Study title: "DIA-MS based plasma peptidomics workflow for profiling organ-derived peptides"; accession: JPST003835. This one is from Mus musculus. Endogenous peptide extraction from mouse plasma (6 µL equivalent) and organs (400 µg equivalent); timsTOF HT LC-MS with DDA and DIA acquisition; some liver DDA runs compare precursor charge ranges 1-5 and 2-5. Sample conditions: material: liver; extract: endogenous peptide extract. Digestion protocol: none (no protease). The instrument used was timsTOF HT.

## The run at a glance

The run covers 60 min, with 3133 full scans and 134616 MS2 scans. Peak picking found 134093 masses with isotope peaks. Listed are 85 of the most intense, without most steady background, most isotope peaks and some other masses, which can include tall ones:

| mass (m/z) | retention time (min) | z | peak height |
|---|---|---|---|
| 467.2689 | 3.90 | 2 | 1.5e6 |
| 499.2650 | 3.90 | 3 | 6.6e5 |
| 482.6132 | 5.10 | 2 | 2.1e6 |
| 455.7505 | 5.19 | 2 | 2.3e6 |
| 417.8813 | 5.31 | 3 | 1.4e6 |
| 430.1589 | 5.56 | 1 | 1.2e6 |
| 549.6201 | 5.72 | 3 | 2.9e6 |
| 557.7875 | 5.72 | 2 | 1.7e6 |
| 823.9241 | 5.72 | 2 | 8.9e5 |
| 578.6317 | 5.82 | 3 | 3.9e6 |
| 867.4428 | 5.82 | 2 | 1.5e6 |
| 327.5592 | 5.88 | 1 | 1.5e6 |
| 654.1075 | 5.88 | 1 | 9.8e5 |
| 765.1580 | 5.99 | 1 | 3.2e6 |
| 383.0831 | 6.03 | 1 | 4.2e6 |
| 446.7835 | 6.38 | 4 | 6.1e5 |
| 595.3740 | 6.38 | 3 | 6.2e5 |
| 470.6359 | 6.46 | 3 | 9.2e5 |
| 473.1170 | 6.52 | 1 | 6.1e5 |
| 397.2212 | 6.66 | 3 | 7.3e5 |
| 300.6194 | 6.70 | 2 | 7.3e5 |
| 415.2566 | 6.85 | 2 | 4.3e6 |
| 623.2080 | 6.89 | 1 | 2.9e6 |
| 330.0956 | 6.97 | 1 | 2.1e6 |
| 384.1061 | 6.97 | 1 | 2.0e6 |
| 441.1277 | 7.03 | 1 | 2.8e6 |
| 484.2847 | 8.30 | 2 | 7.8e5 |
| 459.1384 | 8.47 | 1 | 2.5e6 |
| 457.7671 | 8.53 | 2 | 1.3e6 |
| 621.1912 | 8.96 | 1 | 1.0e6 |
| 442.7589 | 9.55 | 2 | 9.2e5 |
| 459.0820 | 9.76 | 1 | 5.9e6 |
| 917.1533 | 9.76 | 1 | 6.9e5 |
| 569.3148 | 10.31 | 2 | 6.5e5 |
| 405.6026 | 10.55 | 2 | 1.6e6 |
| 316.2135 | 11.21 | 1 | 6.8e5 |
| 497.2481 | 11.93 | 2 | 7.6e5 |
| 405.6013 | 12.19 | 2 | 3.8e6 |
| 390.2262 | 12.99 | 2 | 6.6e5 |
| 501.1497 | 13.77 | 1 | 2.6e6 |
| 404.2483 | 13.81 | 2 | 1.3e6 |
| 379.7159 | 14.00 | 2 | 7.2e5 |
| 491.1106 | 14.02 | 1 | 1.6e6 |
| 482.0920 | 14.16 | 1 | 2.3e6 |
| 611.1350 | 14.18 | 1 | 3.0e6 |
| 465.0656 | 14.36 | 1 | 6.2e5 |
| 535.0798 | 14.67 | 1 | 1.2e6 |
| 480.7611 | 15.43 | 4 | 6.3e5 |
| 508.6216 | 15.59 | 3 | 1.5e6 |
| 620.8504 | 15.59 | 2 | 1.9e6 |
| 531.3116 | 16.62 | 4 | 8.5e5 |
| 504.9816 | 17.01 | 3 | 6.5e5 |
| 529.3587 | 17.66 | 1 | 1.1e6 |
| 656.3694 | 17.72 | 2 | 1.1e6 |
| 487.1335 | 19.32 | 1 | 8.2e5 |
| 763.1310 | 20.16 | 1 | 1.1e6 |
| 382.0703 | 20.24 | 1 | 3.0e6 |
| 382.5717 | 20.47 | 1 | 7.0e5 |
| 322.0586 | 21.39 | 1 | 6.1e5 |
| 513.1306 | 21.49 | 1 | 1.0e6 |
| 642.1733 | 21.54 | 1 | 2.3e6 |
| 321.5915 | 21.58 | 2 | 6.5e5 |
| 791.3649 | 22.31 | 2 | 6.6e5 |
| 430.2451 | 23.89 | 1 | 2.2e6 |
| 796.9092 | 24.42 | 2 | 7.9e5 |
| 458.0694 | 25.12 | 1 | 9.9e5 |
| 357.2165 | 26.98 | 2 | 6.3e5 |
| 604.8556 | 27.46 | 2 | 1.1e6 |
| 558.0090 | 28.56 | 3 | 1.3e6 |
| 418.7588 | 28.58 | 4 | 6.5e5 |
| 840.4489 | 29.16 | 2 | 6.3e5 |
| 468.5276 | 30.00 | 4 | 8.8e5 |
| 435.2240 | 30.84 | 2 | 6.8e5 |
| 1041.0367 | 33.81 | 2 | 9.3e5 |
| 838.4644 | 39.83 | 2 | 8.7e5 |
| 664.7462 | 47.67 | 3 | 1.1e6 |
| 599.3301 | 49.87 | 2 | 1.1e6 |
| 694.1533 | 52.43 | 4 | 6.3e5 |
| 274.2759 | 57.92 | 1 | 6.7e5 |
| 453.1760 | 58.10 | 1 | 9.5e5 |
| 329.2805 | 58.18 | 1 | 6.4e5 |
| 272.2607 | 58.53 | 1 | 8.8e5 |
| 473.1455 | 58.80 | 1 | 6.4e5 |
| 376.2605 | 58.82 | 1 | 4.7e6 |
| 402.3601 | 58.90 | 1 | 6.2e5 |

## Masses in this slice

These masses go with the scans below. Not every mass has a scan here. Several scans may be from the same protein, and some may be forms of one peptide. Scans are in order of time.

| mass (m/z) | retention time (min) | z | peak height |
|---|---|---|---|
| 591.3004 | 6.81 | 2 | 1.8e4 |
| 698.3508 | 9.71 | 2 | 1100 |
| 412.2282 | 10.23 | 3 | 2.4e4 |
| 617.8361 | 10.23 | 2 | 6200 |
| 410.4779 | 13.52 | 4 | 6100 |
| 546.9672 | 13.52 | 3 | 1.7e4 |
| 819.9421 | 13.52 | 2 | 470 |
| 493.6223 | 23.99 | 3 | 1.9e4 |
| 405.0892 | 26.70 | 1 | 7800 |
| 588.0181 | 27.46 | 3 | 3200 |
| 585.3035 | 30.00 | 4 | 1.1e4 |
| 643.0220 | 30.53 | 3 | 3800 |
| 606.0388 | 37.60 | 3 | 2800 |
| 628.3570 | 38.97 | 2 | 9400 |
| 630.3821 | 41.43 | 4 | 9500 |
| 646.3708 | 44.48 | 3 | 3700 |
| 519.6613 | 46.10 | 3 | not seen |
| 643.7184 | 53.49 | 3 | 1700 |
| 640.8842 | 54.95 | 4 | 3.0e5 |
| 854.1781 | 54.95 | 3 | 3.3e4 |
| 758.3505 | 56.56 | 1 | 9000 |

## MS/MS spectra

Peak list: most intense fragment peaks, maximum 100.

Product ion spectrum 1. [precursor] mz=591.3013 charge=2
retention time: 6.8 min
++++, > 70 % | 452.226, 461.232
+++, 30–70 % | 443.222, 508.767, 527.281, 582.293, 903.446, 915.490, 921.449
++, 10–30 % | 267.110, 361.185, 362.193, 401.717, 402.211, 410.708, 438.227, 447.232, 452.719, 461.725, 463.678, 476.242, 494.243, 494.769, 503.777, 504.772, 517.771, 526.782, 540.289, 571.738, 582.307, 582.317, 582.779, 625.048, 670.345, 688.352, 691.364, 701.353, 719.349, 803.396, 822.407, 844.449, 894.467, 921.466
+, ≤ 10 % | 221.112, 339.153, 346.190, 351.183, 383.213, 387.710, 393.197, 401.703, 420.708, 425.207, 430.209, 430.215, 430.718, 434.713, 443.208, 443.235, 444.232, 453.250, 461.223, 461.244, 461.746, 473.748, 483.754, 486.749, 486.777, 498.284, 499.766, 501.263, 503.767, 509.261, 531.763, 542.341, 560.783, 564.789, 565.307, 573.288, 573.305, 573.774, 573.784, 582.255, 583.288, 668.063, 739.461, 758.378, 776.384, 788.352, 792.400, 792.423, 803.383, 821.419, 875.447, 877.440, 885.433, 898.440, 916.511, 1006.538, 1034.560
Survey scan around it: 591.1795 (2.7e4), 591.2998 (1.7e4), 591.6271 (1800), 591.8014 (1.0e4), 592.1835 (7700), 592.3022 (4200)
Best match: EHARPQTTLE (99%)
Fragment annotation: {"267.110": "b2", "351.183": "b6-18^2", "362.193": "y3", "401.703": "b7-18^2", "410.708": "b7^2", "452.226": "b8-18^2", "452.719": "b8-17^2", "461.232": "b8^2", "476.242": "b4-18", "494.243": "b4", "508.767": "b9-18^2", "509.261": "b9-17^2", "517.771": "b9^2", "526.782": "y9^2", "573.288": "b5-18", "582.293": "parent-18^2", "582.779": "parent-17^2", "670.345": "y6-18", "688.352": "y6", "691.364": "a6", "701.353": "b6-18", "719.349": "b6", "803.383": "b7-17", "844.449": "y7", "903.446": "b8-18", "915.490": "y8", "921.449": "b8"}

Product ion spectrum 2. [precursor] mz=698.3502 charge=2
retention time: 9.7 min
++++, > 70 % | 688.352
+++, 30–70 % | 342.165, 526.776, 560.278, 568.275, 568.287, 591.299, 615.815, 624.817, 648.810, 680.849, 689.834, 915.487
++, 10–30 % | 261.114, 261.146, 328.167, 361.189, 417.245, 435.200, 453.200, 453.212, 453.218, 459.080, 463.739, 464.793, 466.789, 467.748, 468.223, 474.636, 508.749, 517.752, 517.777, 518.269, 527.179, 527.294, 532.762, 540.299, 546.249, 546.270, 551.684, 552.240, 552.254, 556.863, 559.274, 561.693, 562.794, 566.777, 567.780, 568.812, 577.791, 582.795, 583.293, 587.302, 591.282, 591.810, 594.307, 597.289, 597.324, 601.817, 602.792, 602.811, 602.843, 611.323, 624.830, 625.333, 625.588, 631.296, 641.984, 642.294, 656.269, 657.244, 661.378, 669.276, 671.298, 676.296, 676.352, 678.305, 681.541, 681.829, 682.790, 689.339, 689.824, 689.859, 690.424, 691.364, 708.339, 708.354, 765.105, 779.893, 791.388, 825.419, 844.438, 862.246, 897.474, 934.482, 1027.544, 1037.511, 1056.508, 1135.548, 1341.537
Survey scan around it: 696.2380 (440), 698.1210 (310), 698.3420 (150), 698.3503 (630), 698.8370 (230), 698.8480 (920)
Relative to scan 1, this peptide measures about 214.10 Da heavier. The peaks in common include that scan's y6, y8 and y9^2. Shifted by that mass, divided by the ion's charge: scan 1's b4 to 708.339 (b6 here), b7^2 to 517.752 (b9^2 here), b8 to 1135.548 (b10 here), b8^2 to 568.275 (b10^2 here), b9^2 to 624.817 (b11^2 here).
Best match: VDEHARPQTTLE (99%)
Fragment annotation: {"261.146": "y2", "508.749": "b9-18^2", "517.752": "b9^2", "526.776": "y9^2", "552.240": "b5", "559.274": "b10-18^2", "568.275": "b10^2", "591.299": "y5", "615.815": "b11-18^2", "624.817": "b11^2", "648.810": "y11^2", "688.352": "y6", "689.339": "parent-18^2", "689.834": "parent-17^2", "708.339": "b6", "897.474": "y8-18", "915.487": "y8", "1135.548": "b10"}

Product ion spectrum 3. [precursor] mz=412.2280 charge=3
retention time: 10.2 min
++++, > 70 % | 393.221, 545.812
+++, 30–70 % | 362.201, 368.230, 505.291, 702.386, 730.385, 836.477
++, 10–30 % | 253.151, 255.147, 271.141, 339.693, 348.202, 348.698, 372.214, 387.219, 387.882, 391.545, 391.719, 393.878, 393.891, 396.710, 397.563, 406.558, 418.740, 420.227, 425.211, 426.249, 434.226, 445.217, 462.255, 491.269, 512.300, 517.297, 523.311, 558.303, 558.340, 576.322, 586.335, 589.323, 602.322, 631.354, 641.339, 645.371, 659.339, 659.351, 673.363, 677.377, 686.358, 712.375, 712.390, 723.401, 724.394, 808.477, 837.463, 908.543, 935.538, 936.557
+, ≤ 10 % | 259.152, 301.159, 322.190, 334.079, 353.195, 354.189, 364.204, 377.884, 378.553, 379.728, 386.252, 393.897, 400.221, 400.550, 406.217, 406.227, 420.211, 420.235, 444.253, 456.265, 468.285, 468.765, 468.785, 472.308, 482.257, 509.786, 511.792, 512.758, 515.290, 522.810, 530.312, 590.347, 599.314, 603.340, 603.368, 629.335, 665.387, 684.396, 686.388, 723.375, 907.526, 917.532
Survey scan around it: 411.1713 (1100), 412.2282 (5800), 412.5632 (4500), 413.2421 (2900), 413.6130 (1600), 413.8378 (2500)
Best match: GSGSRITAHLVH (99%)
Fragment annotation: {"253.151": "y4^2", "255.147": "y2", "271.141": "b6-17^2", "322.190": "internal AHL", "368.230": "y3", "393.221": "y11^3", "406.227": "parent-18^3", "406.558": "parent-17^3", "434.226": "b9^2", "445.217": "b5", "482.257": "b10-17^2", "505.291": "y4", "517.297": "y9^2", "545.812": "y10^2", "558.303": "b6", "576.322": "y5", "589.323": "y11^2", "631.354": "a7", "641.339": "b7-18", "659.351": "b7", "677.377": "y6", "712.375": "b8-18", "730.385": "b8"}

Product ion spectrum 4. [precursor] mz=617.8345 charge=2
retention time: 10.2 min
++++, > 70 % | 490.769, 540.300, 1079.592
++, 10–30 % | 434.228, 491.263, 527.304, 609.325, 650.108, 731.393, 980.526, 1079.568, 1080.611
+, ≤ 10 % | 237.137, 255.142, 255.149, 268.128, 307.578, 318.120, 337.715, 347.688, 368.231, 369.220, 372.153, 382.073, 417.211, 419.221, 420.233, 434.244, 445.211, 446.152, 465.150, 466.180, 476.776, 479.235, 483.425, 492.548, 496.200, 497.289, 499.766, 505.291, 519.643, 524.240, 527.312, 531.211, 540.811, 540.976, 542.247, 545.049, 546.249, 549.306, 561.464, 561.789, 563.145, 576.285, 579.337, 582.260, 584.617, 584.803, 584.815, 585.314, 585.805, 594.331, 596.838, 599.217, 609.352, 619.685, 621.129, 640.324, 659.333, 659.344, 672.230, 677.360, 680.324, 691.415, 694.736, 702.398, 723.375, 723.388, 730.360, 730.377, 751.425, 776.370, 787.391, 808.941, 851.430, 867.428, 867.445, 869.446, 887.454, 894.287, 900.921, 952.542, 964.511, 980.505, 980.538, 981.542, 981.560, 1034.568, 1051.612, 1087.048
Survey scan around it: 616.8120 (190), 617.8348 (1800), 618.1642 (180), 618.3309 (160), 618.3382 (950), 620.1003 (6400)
Same neutral mass as scan 3, in a different charge state and at about the same time. Recurring here: scan 3's b5, b7, b8, b9^2, y2, y3 and y4.
Best match: GSGSRITAHLVH (99%)
Fragment annotation: {"255.142": "y2", "368.231": "y3", "434.228": "b9^2", "445.211": "b5", "490.769": "b10^2", "505.291": "y4", "540.300": "b11^2", "609.325": "parent-17^2", "659.344": "b7", "677.360": "y6", "730.377": "b8", "867.445": "b9", "980.526": "b10", "1079.592": "b11"}

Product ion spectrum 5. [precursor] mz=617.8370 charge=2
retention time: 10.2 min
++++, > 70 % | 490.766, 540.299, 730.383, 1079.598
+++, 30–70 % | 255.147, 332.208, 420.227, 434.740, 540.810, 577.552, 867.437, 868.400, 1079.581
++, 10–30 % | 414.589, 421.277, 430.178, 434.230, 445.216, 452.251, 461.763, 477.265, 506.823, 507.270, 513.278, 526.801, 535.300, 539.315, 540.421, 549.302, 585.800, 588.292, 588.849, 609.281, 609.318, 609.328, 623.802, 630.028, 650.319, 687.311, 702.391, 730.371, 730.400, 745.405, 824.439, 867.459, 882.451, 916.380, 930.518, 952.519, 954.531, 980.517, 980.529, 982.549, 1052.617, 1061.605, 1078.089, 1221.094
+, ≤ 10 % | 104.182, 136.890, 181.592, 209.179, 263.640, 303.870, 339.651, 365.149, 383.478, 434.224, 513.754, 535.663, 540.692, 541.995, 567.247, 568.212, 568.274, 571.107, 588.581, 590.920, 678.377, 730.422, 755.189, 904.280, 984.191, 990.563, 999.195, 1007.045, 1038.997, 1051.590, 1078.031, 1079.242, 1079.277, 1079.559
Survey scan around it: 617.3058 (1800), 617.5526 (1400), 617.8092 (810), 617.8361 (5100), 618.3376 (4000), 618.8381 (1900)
The same neutral mass as scan 3, at another charge and at about the same time. Shared peaks include that scan's b5, b8, b9^2 and y2.
Best match: GSGSRITAHLVH (90%)
Fragment annotation: {"255.147": "y2", "434.224": "b9^2", "445.216": "b5", "490.766": "b10^2", "540.299": "b11^2", "609.328": "parent-17^2", "702.391": "a8", "730.383": "b8", "867.437": "b9", "980.529": "b10", "1079.598": "b11"}

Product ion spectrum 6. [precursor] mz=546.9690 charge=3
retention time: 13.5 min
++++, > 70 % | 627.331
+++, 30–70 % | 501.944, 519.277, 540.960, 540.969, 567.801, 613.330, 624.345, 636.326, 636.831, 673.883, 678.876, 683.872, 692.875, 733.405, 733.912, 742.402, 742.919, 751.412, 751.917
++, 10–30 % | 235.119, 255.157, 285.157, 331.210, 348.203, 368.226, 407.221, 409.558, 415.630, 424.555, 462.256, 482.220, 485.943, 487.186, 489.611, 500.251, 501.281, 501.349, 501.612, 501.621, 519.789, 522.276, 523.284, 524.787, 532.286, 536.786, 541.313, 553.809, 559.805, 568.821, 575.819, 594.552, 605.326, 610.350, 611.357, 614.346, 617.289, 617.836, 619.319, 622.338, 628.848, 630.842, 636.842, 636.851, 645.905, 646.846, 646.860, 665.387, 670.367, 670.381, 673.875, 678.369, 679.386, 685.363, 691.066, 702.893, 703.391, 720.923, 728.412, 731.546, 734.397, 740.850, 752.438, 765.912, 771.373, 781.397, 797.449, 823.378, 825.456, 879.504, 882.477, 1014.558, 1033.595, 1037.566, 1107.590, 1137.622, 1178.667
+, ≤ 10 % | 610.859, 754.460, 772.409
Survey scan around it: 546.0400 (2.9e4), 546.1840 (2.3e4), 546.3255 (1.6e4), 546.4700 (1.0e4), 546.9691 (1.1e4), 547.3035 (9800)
Compared with scan 5, the neutral mass is about 404.23 Da heavier. Moved by the same mass, divided by the ion's charge: scan 5's b9^2 to 636.326 (b13^2 here), b10^2 to 692.875 (b14^2 here), b11^2 to 742.402 (b15^2 here).
Best match: HPLGGSGSRITAHLVH (99%)
Fragment annotation: {"235.119": "b2", "348.203": "b3", "368.226": "y3", "501.281": "y15^3", "501.612": "y15^3 iso1", "523.284": "b11-18^2", "532.286": "b11^2", "540.960": "parent-18^3", "567.801": "b12^2", "617.836": "y12^2", "627.331": "b13-18^2", "636.326": "b13^2", "636.831": "b13^2 iso1", "683.872": "b14-18^2", "692.875": "b14^2", "702.893": "y14^2", "733.405": "b15-18^2", "733.912": "b15-18^2 iso1", "742.402": "b15^2", "751.412": "y15^2", "751.917": "y15^2 iso1", "1033.595": "y9"}

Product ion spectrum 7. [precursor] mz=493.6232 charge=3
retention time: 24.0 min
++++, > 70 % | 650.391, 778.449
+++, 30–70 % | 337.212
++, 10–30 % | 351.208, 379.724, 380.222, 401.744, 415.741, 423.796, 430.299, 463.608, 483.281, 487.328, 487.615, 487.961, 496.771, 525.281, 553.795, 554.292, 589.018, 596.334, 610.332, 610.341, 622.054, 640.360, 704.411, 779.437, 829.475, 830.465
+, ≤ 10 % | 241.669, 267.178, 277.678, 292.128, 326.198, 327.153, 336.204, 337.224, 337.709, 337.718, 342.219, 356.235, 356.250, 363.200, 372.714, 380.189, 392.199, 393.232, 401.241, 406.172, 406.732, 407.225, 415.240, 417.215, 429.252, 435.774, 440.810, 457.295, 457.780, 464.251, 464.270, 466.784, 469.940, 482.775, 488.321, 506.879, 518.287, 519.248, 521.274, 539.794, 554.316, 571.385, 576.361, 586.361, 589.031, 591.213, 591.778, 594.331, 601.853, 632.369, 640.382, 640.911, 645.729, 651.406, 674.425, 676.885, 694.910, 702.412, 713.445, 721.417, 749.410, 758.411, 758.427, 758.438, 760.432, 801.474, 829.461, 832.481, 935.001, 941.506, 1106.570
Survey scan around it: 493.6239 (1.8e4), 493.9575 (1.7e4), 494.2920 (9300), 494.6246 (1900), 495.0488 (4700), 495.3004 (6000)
Best match: AKRTPFGAYGGLLK (99%)
Fragment annotation: {"277.678": "b5^2", "292.128": "internal GAY", "351.208": "b6^2", "356.235": "b3", "356.250": "y3-17", "379.724": "b7^2", "406.732": "b8-17^2", "415.240": "b8^2", "430.299": "y4", "457.295": "b4", "469.940": "y13^3", "487.328": "y5", "487.615": "parent-18^3", "496.771": "b9^2", "525.281": "b10^2", "553.795": "b11^2", "554.292": "b11^2 iso1", "610.332": "b12^2", "640.360": "y12^2", "650.391": "y6", "704.411": "y13^2", "721.417": "y7", "758.427": "b7", "778.449": "y8", "801.474": "a8", "829.461": "b8", "1106.570": "b11"}

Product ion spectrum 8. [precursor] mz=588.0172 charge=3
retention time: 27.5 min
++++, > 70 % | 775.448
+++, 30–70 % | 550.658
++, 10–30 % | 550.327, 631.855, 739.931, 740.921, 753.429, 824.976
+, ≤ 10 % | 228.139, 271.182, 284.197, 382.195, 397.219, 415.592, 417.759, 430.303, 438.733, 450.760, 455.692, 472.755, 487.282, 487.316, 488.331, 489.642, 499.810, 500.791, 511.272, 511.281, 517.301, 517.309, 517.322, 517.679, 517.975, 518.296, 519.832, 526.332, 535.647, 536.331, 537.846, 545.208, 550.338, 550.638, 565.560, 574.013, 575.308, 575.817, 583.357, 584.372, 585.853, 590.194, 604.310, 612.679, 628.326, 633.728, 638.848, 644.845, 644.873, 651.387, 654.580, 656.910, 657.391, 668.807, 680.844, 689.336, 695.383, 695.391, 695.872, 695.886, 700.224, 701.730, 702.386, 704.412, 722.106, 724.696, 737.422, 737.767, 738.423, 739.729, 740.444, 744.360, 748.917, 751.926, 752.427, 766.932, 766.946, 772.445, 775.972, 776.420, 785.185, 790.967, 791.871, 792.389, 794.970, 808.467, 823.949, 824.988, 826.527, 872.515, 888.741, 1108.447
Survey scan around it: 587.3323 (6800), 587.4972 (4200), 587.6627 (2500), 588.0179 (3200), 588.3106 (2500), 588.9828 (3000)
Compared with scan 7, this peptide measures about 283.18 Da heavier. Shared peaks include scan 7's y4, y5 and y13^2. Shifted by that mass, divided by the ion's charge: scan 7's b11^2 to 695.383 (b14^2 here), b12^2 to 751.926 (b15^2 here).
Best match: IVAAKRTPFGAYGGLLK (99%)
Fragment annotation: {"284.197": "b3", "430.303": "y4", "487.316": "y5", "517.301": "y15^3", "631.855": "y12-17^2", "695.383": "b14^2", "695.391": "y13-18^2", "695.886": "y13-17^2", "704.412": "y13^2", "739.931": "y14^2", "751.926": "b15^2", "752.427": "b15^2 iso1", "766.932": "y15-17^2", "775.448": "y15^2", "808.467": "b16^2", "824.976": "y16^2"}

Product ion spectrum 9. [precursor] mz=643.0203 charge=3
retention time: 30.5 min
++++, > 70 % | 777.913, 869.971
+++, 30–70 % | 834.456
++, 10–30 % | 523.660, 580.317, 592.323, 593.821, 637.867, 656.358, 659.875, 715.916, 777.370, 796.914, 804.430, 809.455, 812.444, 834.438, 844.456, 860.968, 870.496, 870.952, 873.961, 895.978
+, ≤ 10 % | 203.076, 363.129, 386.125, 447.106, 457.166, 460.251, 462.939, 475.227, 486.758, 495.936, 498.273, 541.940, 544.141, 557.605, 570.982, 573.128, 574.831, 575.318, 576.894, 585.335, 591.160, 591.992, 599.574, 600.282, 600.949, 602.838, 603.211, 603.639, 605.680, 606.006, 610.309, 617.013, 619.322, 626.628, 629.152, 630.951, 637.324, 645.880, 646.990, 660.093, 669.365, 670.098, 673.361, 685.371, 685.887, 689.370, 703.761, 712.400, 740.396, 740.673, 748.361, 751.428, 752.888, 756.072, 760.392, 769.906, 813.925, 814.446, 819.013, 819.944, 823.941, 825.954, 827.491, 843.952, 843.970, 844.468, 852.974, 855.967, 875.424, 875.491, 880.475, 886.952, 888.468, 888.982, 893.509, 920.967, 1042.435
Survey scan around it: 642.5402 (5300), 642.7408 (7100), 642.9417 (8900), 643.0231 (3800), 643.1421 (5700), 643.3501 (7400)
Best match: KALDLDPSKTNVSGGAIALG (90%)
Fragment annotation: {"592.323": "b11^2", "656.358": "b6", "685.371": "b13^2", "777.913": "b16^2", "834.456": "b17^2", "860.968": "b18-18^2", "869.971": "b18^2"}

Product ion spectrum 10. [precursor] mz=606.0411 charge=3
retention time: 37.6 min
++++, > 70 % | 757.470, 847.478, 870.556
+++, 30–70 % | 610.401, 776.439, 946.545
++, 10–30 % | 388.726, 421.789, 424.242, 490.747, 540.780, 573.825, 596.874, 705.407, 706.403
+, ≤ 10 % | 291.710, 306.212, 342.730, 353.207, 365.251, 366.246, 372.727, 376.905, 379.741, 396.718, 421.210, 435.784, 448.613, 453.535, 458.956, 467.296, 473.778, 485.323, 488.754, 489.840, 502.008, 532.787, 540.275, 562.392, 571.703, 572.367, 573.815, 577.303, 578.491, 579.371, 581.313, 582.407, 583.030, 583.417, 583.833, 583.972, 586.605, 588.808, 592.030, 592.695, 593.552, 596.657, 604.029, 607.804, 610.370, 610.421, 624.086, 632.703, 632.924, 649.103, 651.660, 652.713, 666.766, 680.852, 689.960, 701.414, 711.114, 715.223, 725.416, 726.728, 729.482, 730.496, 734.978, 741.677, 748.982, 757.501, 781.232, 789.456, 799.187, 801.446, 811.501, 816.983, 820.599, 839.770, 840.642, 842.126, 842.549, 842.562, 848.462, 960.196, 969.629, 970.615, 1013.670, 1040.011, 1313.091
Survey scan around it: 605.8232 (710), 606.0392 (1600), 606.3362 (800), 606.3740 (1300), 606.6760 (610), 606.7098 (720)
Best match: ALLRGVFIVAAKRTPFG (99%)
Fragment annotation: {"353.207": "y6^2", "388.726": "y7^2", "421.210": "y4", "424.242": "y8^2", "435.784": "b8^2", "473.778": "y9^2", "485.323": "b9^2", "577.303": "y5", "582.407": "a6", "610.401": "b6", "705.407": "y6", "729.482": "a7", "748.982": "b14^2", "757.470": "b7", "776.439": "y7", "842.562": "a8", "847.478": "y8", "870.556": "b8", "946.545": "y9", "969.629": "b9"}

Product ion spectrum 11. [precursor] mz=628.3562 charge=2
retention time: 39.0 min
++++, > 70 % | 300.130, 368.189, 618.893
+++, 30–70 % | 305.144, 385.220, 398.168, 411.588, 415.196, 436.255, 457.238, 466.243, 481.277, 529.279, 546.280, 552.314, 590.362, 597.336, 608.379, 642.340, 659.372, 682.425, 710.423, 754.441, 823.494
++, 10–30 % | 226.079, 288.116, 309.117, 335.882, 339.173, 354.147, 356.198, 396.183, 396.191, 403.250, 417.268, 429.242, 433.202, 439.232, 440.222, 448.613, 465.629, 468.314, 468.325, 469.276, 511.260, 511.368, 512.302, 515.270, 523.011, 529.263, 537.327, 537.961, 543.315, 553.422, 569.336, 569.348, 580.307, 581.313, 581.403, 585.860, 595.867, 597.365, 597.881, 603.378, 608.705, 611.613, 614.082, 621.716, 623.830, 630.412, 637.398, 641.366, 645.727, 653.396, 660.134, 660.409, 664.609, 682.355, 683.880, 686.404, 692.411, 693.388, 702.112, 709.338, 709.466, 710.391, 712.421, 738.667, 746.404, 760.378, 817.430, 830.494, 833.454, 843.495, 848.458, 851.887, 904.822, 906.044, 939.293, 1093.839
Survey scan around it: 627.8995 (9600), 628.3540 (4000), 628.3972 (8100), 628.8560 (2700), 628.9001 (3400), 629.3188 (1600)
Best match: GGQGIALIIQNTA (99%)
Fragment annotation: {"226.079": "b3-17", "288.116": "y3-17", "300.130": "b4", "305.144": "y3", "396.191": "b5-17", "415.196": "y4-18", "433.202": "y4", "457.238": "internal IQNT", "466.243": "b6-18", "468.314": "internal LIIQ", "469.276": "internal IIQN", "529.263": "y5-17", "546.280": "y5", "569.336": "a7", "580.307": "b7-17", "597.336": "b7", "641.366": "y6-18", "642.340": "y6-17", "659.372": "y6", "682.425": "a8", "692.411": "b8-18", "693.388": "b8-17", "710.423": "b8", "754.441": "y7-18", "823.494": "b9", "843.495": "y8"}

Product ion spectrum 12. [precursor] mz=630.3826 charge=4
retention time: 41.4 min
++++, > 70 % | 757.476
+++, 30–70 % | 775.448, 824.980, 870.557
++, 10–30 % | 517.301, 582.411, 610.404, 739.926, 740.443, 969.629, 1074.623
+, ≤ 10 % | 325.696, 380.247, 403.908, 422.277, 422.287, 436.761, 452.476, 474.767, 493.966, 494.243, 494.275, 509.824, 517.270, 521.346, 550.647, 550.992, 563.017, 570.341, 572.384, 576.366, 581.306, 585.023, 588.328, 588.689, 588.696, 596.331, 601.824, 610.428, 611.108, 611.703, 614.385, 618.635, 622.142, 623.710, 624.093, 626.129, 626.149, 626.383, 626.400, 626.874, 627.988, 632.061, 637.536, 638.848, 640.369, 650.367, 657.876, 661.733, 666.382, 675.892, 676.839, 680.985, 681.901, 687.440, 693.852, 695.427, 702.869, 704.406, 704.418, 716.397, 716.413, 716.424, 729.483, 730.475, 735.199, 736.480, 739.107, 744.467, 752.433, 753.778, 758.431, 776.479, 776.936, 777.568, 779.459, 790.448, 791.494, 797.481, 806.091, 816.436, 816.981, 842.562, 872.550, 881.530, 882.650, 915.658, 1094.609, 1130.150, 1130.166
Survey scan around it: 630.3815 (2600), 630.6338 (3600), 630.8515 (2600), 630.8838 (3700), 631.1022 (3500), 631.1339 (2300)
Compared with scan 10, this peptide measures about 702.40 Da heavier. The peaks in common include that scan's b6, b7, b8 and b9. Shifted by that mass, divided by the ion's charge: that scan's y6^2 to 704.406 (y13^2 here), y7^2 to 739.926 (y14^2 here), y8^2 to 775.448 (y15^2 here), y9^2 to 824.980 (y16^2 here).
Best match: ALLRGVFIVAAKRTPFGAYGGLLK (90%)
Fragment annotation: {"325.696": "y6^2", "517.301": "y15^3", "582.411": "a6", "610.404": "b6", "623.710": "b18^3", "626.129": "parent-17^4", "626.383": "parent-17^4 iso1", "640.369": "y12^2", "704.406": "y13^2", "729.483": "a7", "739.926": "y14^2", "740.443": "b7-17", "753.778": "b22^3", "757.476": "b7", "775.448": "y15^2", "824.980": "y16^2", "842.562": "a8", "870.557": "b8", "881.530": "y17^2", "969.629": "b9", "1130.166": "b22^2"}

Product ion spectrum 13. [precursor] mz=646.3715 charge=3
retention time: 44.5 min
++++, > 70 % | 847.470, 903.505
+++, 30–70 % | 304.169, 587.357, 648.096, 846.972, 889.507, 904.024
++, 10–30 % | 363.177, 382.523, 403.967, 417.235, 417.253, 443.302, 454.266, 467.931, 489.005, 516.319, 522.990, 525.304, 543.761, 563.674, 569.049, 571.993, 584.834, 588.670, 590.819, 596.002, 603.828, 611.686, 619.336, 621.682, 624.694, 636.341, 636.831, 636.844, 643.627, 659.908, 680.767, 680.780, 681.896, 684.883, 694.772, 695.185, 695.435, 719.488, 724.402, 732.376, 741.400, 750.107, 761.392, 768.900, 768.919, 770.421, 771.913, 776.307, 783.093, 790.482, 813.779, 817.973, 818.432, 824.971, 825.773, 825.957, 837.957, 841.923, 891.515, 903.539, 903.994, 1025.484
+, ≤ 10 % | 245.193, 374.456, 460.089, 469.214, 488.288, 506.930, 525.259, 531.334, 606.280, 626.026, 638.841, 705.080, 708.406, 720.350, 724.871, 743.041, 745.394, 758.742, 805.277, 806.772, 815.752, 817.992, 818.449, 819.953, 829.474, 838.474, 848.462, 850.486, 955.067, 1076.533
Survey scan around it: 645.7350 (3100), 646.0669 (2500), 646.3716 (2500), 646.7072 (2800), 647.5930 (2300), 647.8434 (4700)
Best match: GVFIVAAKRTPFGAYGGLL (90%)
Fragment annotation: {"304.169": "b3", "417.253": "b4", "516.319": "b5", "587.357": "b6", "708.406": "b14^2", "818.449": "b16^2", "837.957": "b17-18^2", "846.972": "b17^2", "847.470": "b17^2 iso1", "903.505": "b18^2"}

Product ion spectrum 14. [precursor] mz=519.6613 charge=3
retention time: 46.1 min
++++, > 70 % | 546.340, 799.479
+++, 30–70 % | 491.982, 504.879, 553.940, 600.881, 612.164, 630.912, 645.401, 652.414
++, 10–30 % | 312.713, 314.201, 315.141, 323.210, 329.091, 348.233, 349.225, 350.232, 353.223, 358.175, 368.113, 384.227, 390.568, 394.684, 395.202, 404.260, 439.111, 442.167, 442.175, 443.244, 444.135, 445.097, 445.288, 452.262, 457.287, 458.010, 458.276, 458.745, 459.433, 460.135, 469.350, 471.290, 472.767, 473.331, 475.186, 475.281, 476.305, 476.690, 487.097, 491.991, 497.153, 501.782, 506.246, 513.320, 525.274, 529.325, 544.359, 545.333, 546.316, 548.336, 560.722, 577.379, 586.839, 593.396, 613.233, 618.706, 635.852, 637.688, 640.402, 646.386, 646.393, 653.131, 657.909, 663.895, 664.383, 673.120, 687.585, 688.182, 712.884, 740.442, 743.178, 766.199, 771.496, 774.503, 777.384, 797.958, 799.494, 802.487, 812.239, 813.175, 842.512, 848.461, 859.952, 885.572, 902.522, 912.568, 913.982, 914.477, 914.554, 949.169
Best match: [Acetyl]-ALLRGVFIVAAKRT (90%)
Fragment annotation: {"314.201": "y6-18^2", "323.210": "y6^2", "404.260": "y3", "457.287": "y4-18", "458.276": "y4-17", "546.340": "y5", "645.401": "y6", "652.414": "b6", "799.479": "b7", "912.568": "b8"}

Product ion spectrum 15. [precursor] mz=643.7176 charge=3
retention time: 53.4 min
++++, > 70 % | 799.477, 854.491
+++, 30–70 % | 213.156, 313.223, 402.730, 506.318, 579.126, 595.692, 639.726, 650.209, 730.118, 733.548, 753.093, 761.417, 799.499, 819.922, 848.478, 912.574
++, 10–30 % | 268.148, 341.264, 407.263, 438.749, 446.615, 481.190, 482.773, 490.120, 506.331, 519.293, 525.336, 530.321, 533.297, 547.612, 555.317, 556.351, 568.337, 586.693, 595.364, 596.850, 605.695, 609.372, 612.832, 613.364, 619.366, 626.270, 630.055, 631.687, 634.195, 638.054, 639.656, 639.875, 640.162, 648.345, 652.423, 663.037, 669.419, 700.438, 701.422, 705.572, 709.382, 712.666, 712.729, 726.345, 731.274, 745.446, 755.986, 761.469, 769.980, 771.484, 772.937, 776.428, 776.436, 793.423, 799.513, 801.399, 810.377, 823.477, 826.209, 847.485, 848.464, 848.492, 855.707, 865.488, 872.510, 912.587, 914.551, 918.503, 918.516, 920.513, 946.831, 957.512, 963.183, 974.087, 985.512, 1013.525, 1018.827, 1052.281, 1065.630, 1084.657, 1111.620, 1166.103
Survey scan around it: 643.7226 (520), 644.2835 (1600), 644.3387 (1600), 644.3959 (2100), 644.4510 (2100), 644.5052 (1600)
Relative to scan 14, the neutral mass is about 372.17 Da heavier. The peaks in common include scan 14's b6, b7 and b8. Moved by the same mass: that scan's y3 to 776.436 (y7 here), y5 to 918.516 (y9 here).
Best match: [Acetyl]-ALLRGVFIVAAKRTPFGA (90%)
Fragment annotation: {"506.318": "b9^2", "638.054": "parent-17^3", "648.345": "y6", "652.423": "b6", "761.469": "b14-17^2", "769.980": "b14^2", "771.484": "a7", "776.436": "y7", "799.477": "b7", "847.485": "y8", "912.574": "b8", "918.516": "y9", "1065.630": "b10-17"}

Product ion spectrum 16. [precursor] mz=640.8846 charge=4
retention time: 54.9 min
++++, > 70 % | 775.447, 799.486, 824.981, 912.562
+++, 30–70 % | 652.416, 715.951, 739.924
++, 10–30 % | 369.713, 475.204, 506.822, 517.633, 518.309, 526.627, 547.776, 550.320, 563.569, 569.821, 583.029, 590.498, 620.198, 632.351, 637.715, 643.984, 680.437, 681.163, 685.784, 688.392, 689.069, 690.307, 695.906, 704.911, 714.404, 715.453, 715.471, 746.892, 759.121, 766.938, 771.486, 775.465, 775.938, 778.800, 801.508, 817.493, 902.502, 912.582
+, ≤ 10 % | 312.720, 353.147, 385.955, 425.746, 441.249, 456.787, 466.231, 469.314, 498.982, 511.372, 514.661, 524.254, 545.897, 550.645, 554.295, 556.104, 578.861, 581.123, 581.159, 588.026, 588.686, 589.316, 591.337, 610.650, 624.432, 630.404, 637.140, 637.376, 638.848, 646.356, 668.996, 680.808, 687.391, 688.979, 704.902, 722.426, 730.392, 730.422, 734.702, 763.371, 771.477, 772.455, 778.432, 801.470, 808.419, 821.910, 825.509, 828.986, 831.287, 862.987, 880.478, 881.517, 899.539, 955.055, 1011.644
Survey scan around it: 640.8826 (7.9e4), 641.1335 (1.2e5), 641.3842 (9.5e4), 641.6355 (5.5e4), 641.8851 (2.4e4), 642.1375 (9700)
Against scan 12, this peptide measures about 42.01 Da heavier. Recurring here: that scan's y14^2, y15^2, y16^2 and y17^2. Moved by the same mass, divided by the ion's charge: scan 12's b6 to 652.416, b7 to 799.486, b8 to 912.562, b9 to 1011.644, b18^3 to 637.715.
Best match: [Acetyl]-ALLRGVFIVAAKRTPFGAYGGLLK (90%)
Fragment annotation: {"456.787": "b8^2", "550.320": "y16^3", "588.026": "y17^3", "637.715": "b18^3", "652.416": "b6", "689.069": "y20^3", "695.906": "y13-17^2", "739.924": "y14^2", "766.938": "y15-17^2", "771.486": "a7", "775.447": "y15^2", "778.432": "y8", "778.800": "y22^3", "799.486": "b7", "824.981": "y16^2", "881.517": "y17^2", "912.562": "b8", "955.055": "y18^2", "1011.644": "b9"}

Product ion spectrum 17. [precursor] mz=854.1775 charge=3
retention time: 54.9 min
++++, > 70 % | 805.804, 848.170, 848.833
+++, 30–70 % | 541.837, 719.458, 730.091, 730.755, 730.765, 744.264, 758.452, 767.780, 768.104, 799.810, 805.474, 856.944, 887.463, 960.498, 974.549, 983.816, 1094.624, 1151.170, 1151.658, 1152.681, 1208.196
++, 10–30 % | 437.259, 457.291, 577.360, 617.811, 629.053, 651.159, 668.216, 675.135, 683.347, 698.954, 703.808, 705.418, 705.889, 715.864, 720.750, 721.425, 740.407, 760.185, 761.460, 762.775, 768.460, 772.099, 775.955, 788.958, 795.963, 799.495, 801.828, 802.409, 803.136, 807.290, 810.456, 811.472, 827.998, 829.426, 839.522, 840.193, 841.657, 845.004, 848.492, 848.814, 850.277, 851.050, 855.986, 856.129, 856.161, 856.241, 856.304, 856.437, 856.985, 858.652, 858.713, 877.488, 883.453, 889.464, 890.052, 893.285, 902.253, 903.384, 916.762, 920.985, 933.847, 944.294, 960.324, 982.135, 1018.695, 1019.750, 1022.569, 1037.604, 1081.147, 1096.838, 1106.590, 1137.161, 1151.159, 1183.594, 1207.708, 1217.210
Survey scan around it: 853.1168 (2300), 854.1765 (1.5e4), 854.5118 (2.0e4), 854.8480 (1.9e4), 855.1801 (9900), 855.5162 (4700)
Compared with scan 8, the neutral mass is about 798.48 Da heavier. Moved by the same mass, divided by the ion's charge: scan 8's b14^2 to 1094.624 (b21^2 here), b15^2 to 1151.170 (b22^2 here), b16^2 to 1207.708 (b23^2 here).
Best match: [Acetyl]-ALLRGVFIVAAKRTPFGAYGGLLK (90%)
Fragment annotation: {"541.837": "b10^2", "577.360": "b11^2", "719.458": "b13^2", "721.425": "y7", "848.170": "parent-18^3", "1022.569": "y10", "1037.604": "b19^2", "1094.624": "b21^2", "1106.590": "y11-17", "1151.170": "b22^2", "1207.708": "b23^2"}

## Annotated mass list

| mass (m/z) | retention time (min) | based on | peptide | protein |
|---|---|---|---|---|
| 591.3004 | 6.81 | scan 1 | EHARPQTTLE | Acaa2 |
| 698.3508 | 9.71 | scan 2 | VDEHARPQTTLE | Acaa2 |
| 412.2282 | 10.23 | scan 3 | GSGSRITAHLVH | Acaa2 |
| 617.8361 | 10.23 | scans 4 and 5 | GSGSRITAHLVH | Acaa2 |
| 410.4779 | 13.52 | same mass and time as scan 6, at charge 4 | HPLGGSGSRITAHLVH | Acaa2 |
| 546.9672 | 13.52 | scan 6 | HPLGGSGSRITAHLVH | Acaa2 |
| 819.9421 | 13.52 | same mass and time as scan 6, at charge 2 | HPLGGSGSRITAHLVH | Acaa2 |
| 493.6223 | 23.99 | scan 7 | AKRTPFGAYGGLLK | Acaa2 |
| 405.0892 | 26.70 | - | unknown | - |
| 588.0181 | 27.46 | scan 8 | IVAAKRTPFGAYGGLLK | Acaa2 |
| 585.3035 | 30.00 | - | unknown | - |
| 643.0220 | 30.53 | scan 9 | KALDLDPSKTNVSGGAIALG | Acaa2 |
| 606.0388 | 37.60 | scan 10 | ALLRGVFIVAAKRTPFG | Acaa2 |
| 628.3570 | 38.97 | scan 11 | GGQGIALIIQNTA | Acaa2 |
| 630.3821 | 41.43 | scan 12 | ALLRGVFIVAAKRTPFGAYGGLLK | Acaa2 |
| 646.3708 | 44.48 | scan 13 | GVFIVAAKRTPFGAYGGLL | Acaa2 |
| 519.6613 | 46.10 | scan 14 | [Acetyl]-ALLRGVFIVAAKRT | Acaa2 |
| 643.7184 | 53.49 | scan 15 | [Acetyl]-ALLRGVFIVAAKRTPFGA | Acaa2 |
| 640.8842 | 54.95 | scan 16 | [Acetyl]-ALLRGVFIVAAKRTPFGAYGGLLK | Acaa2 |
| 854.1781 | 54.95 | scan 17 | [Acetyl]-ALLRGVFIVAAKRTPFGAYGGLLK | Acaa2 |
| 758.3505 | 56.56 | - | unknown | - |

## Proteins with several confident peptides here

- Scans 1, 2, 3, 4, 5, 6, 7, 8, 9, 10, 11, 12, 13, 14, 15, 16 and 17: 13 peptides of 3-ketoacyl-CoA thiolase, mitochondrial (Acaa2, Q8BWT1). These scans cover residues 2-25, 219-230, 332-367 and 385-397 of its 397 residues.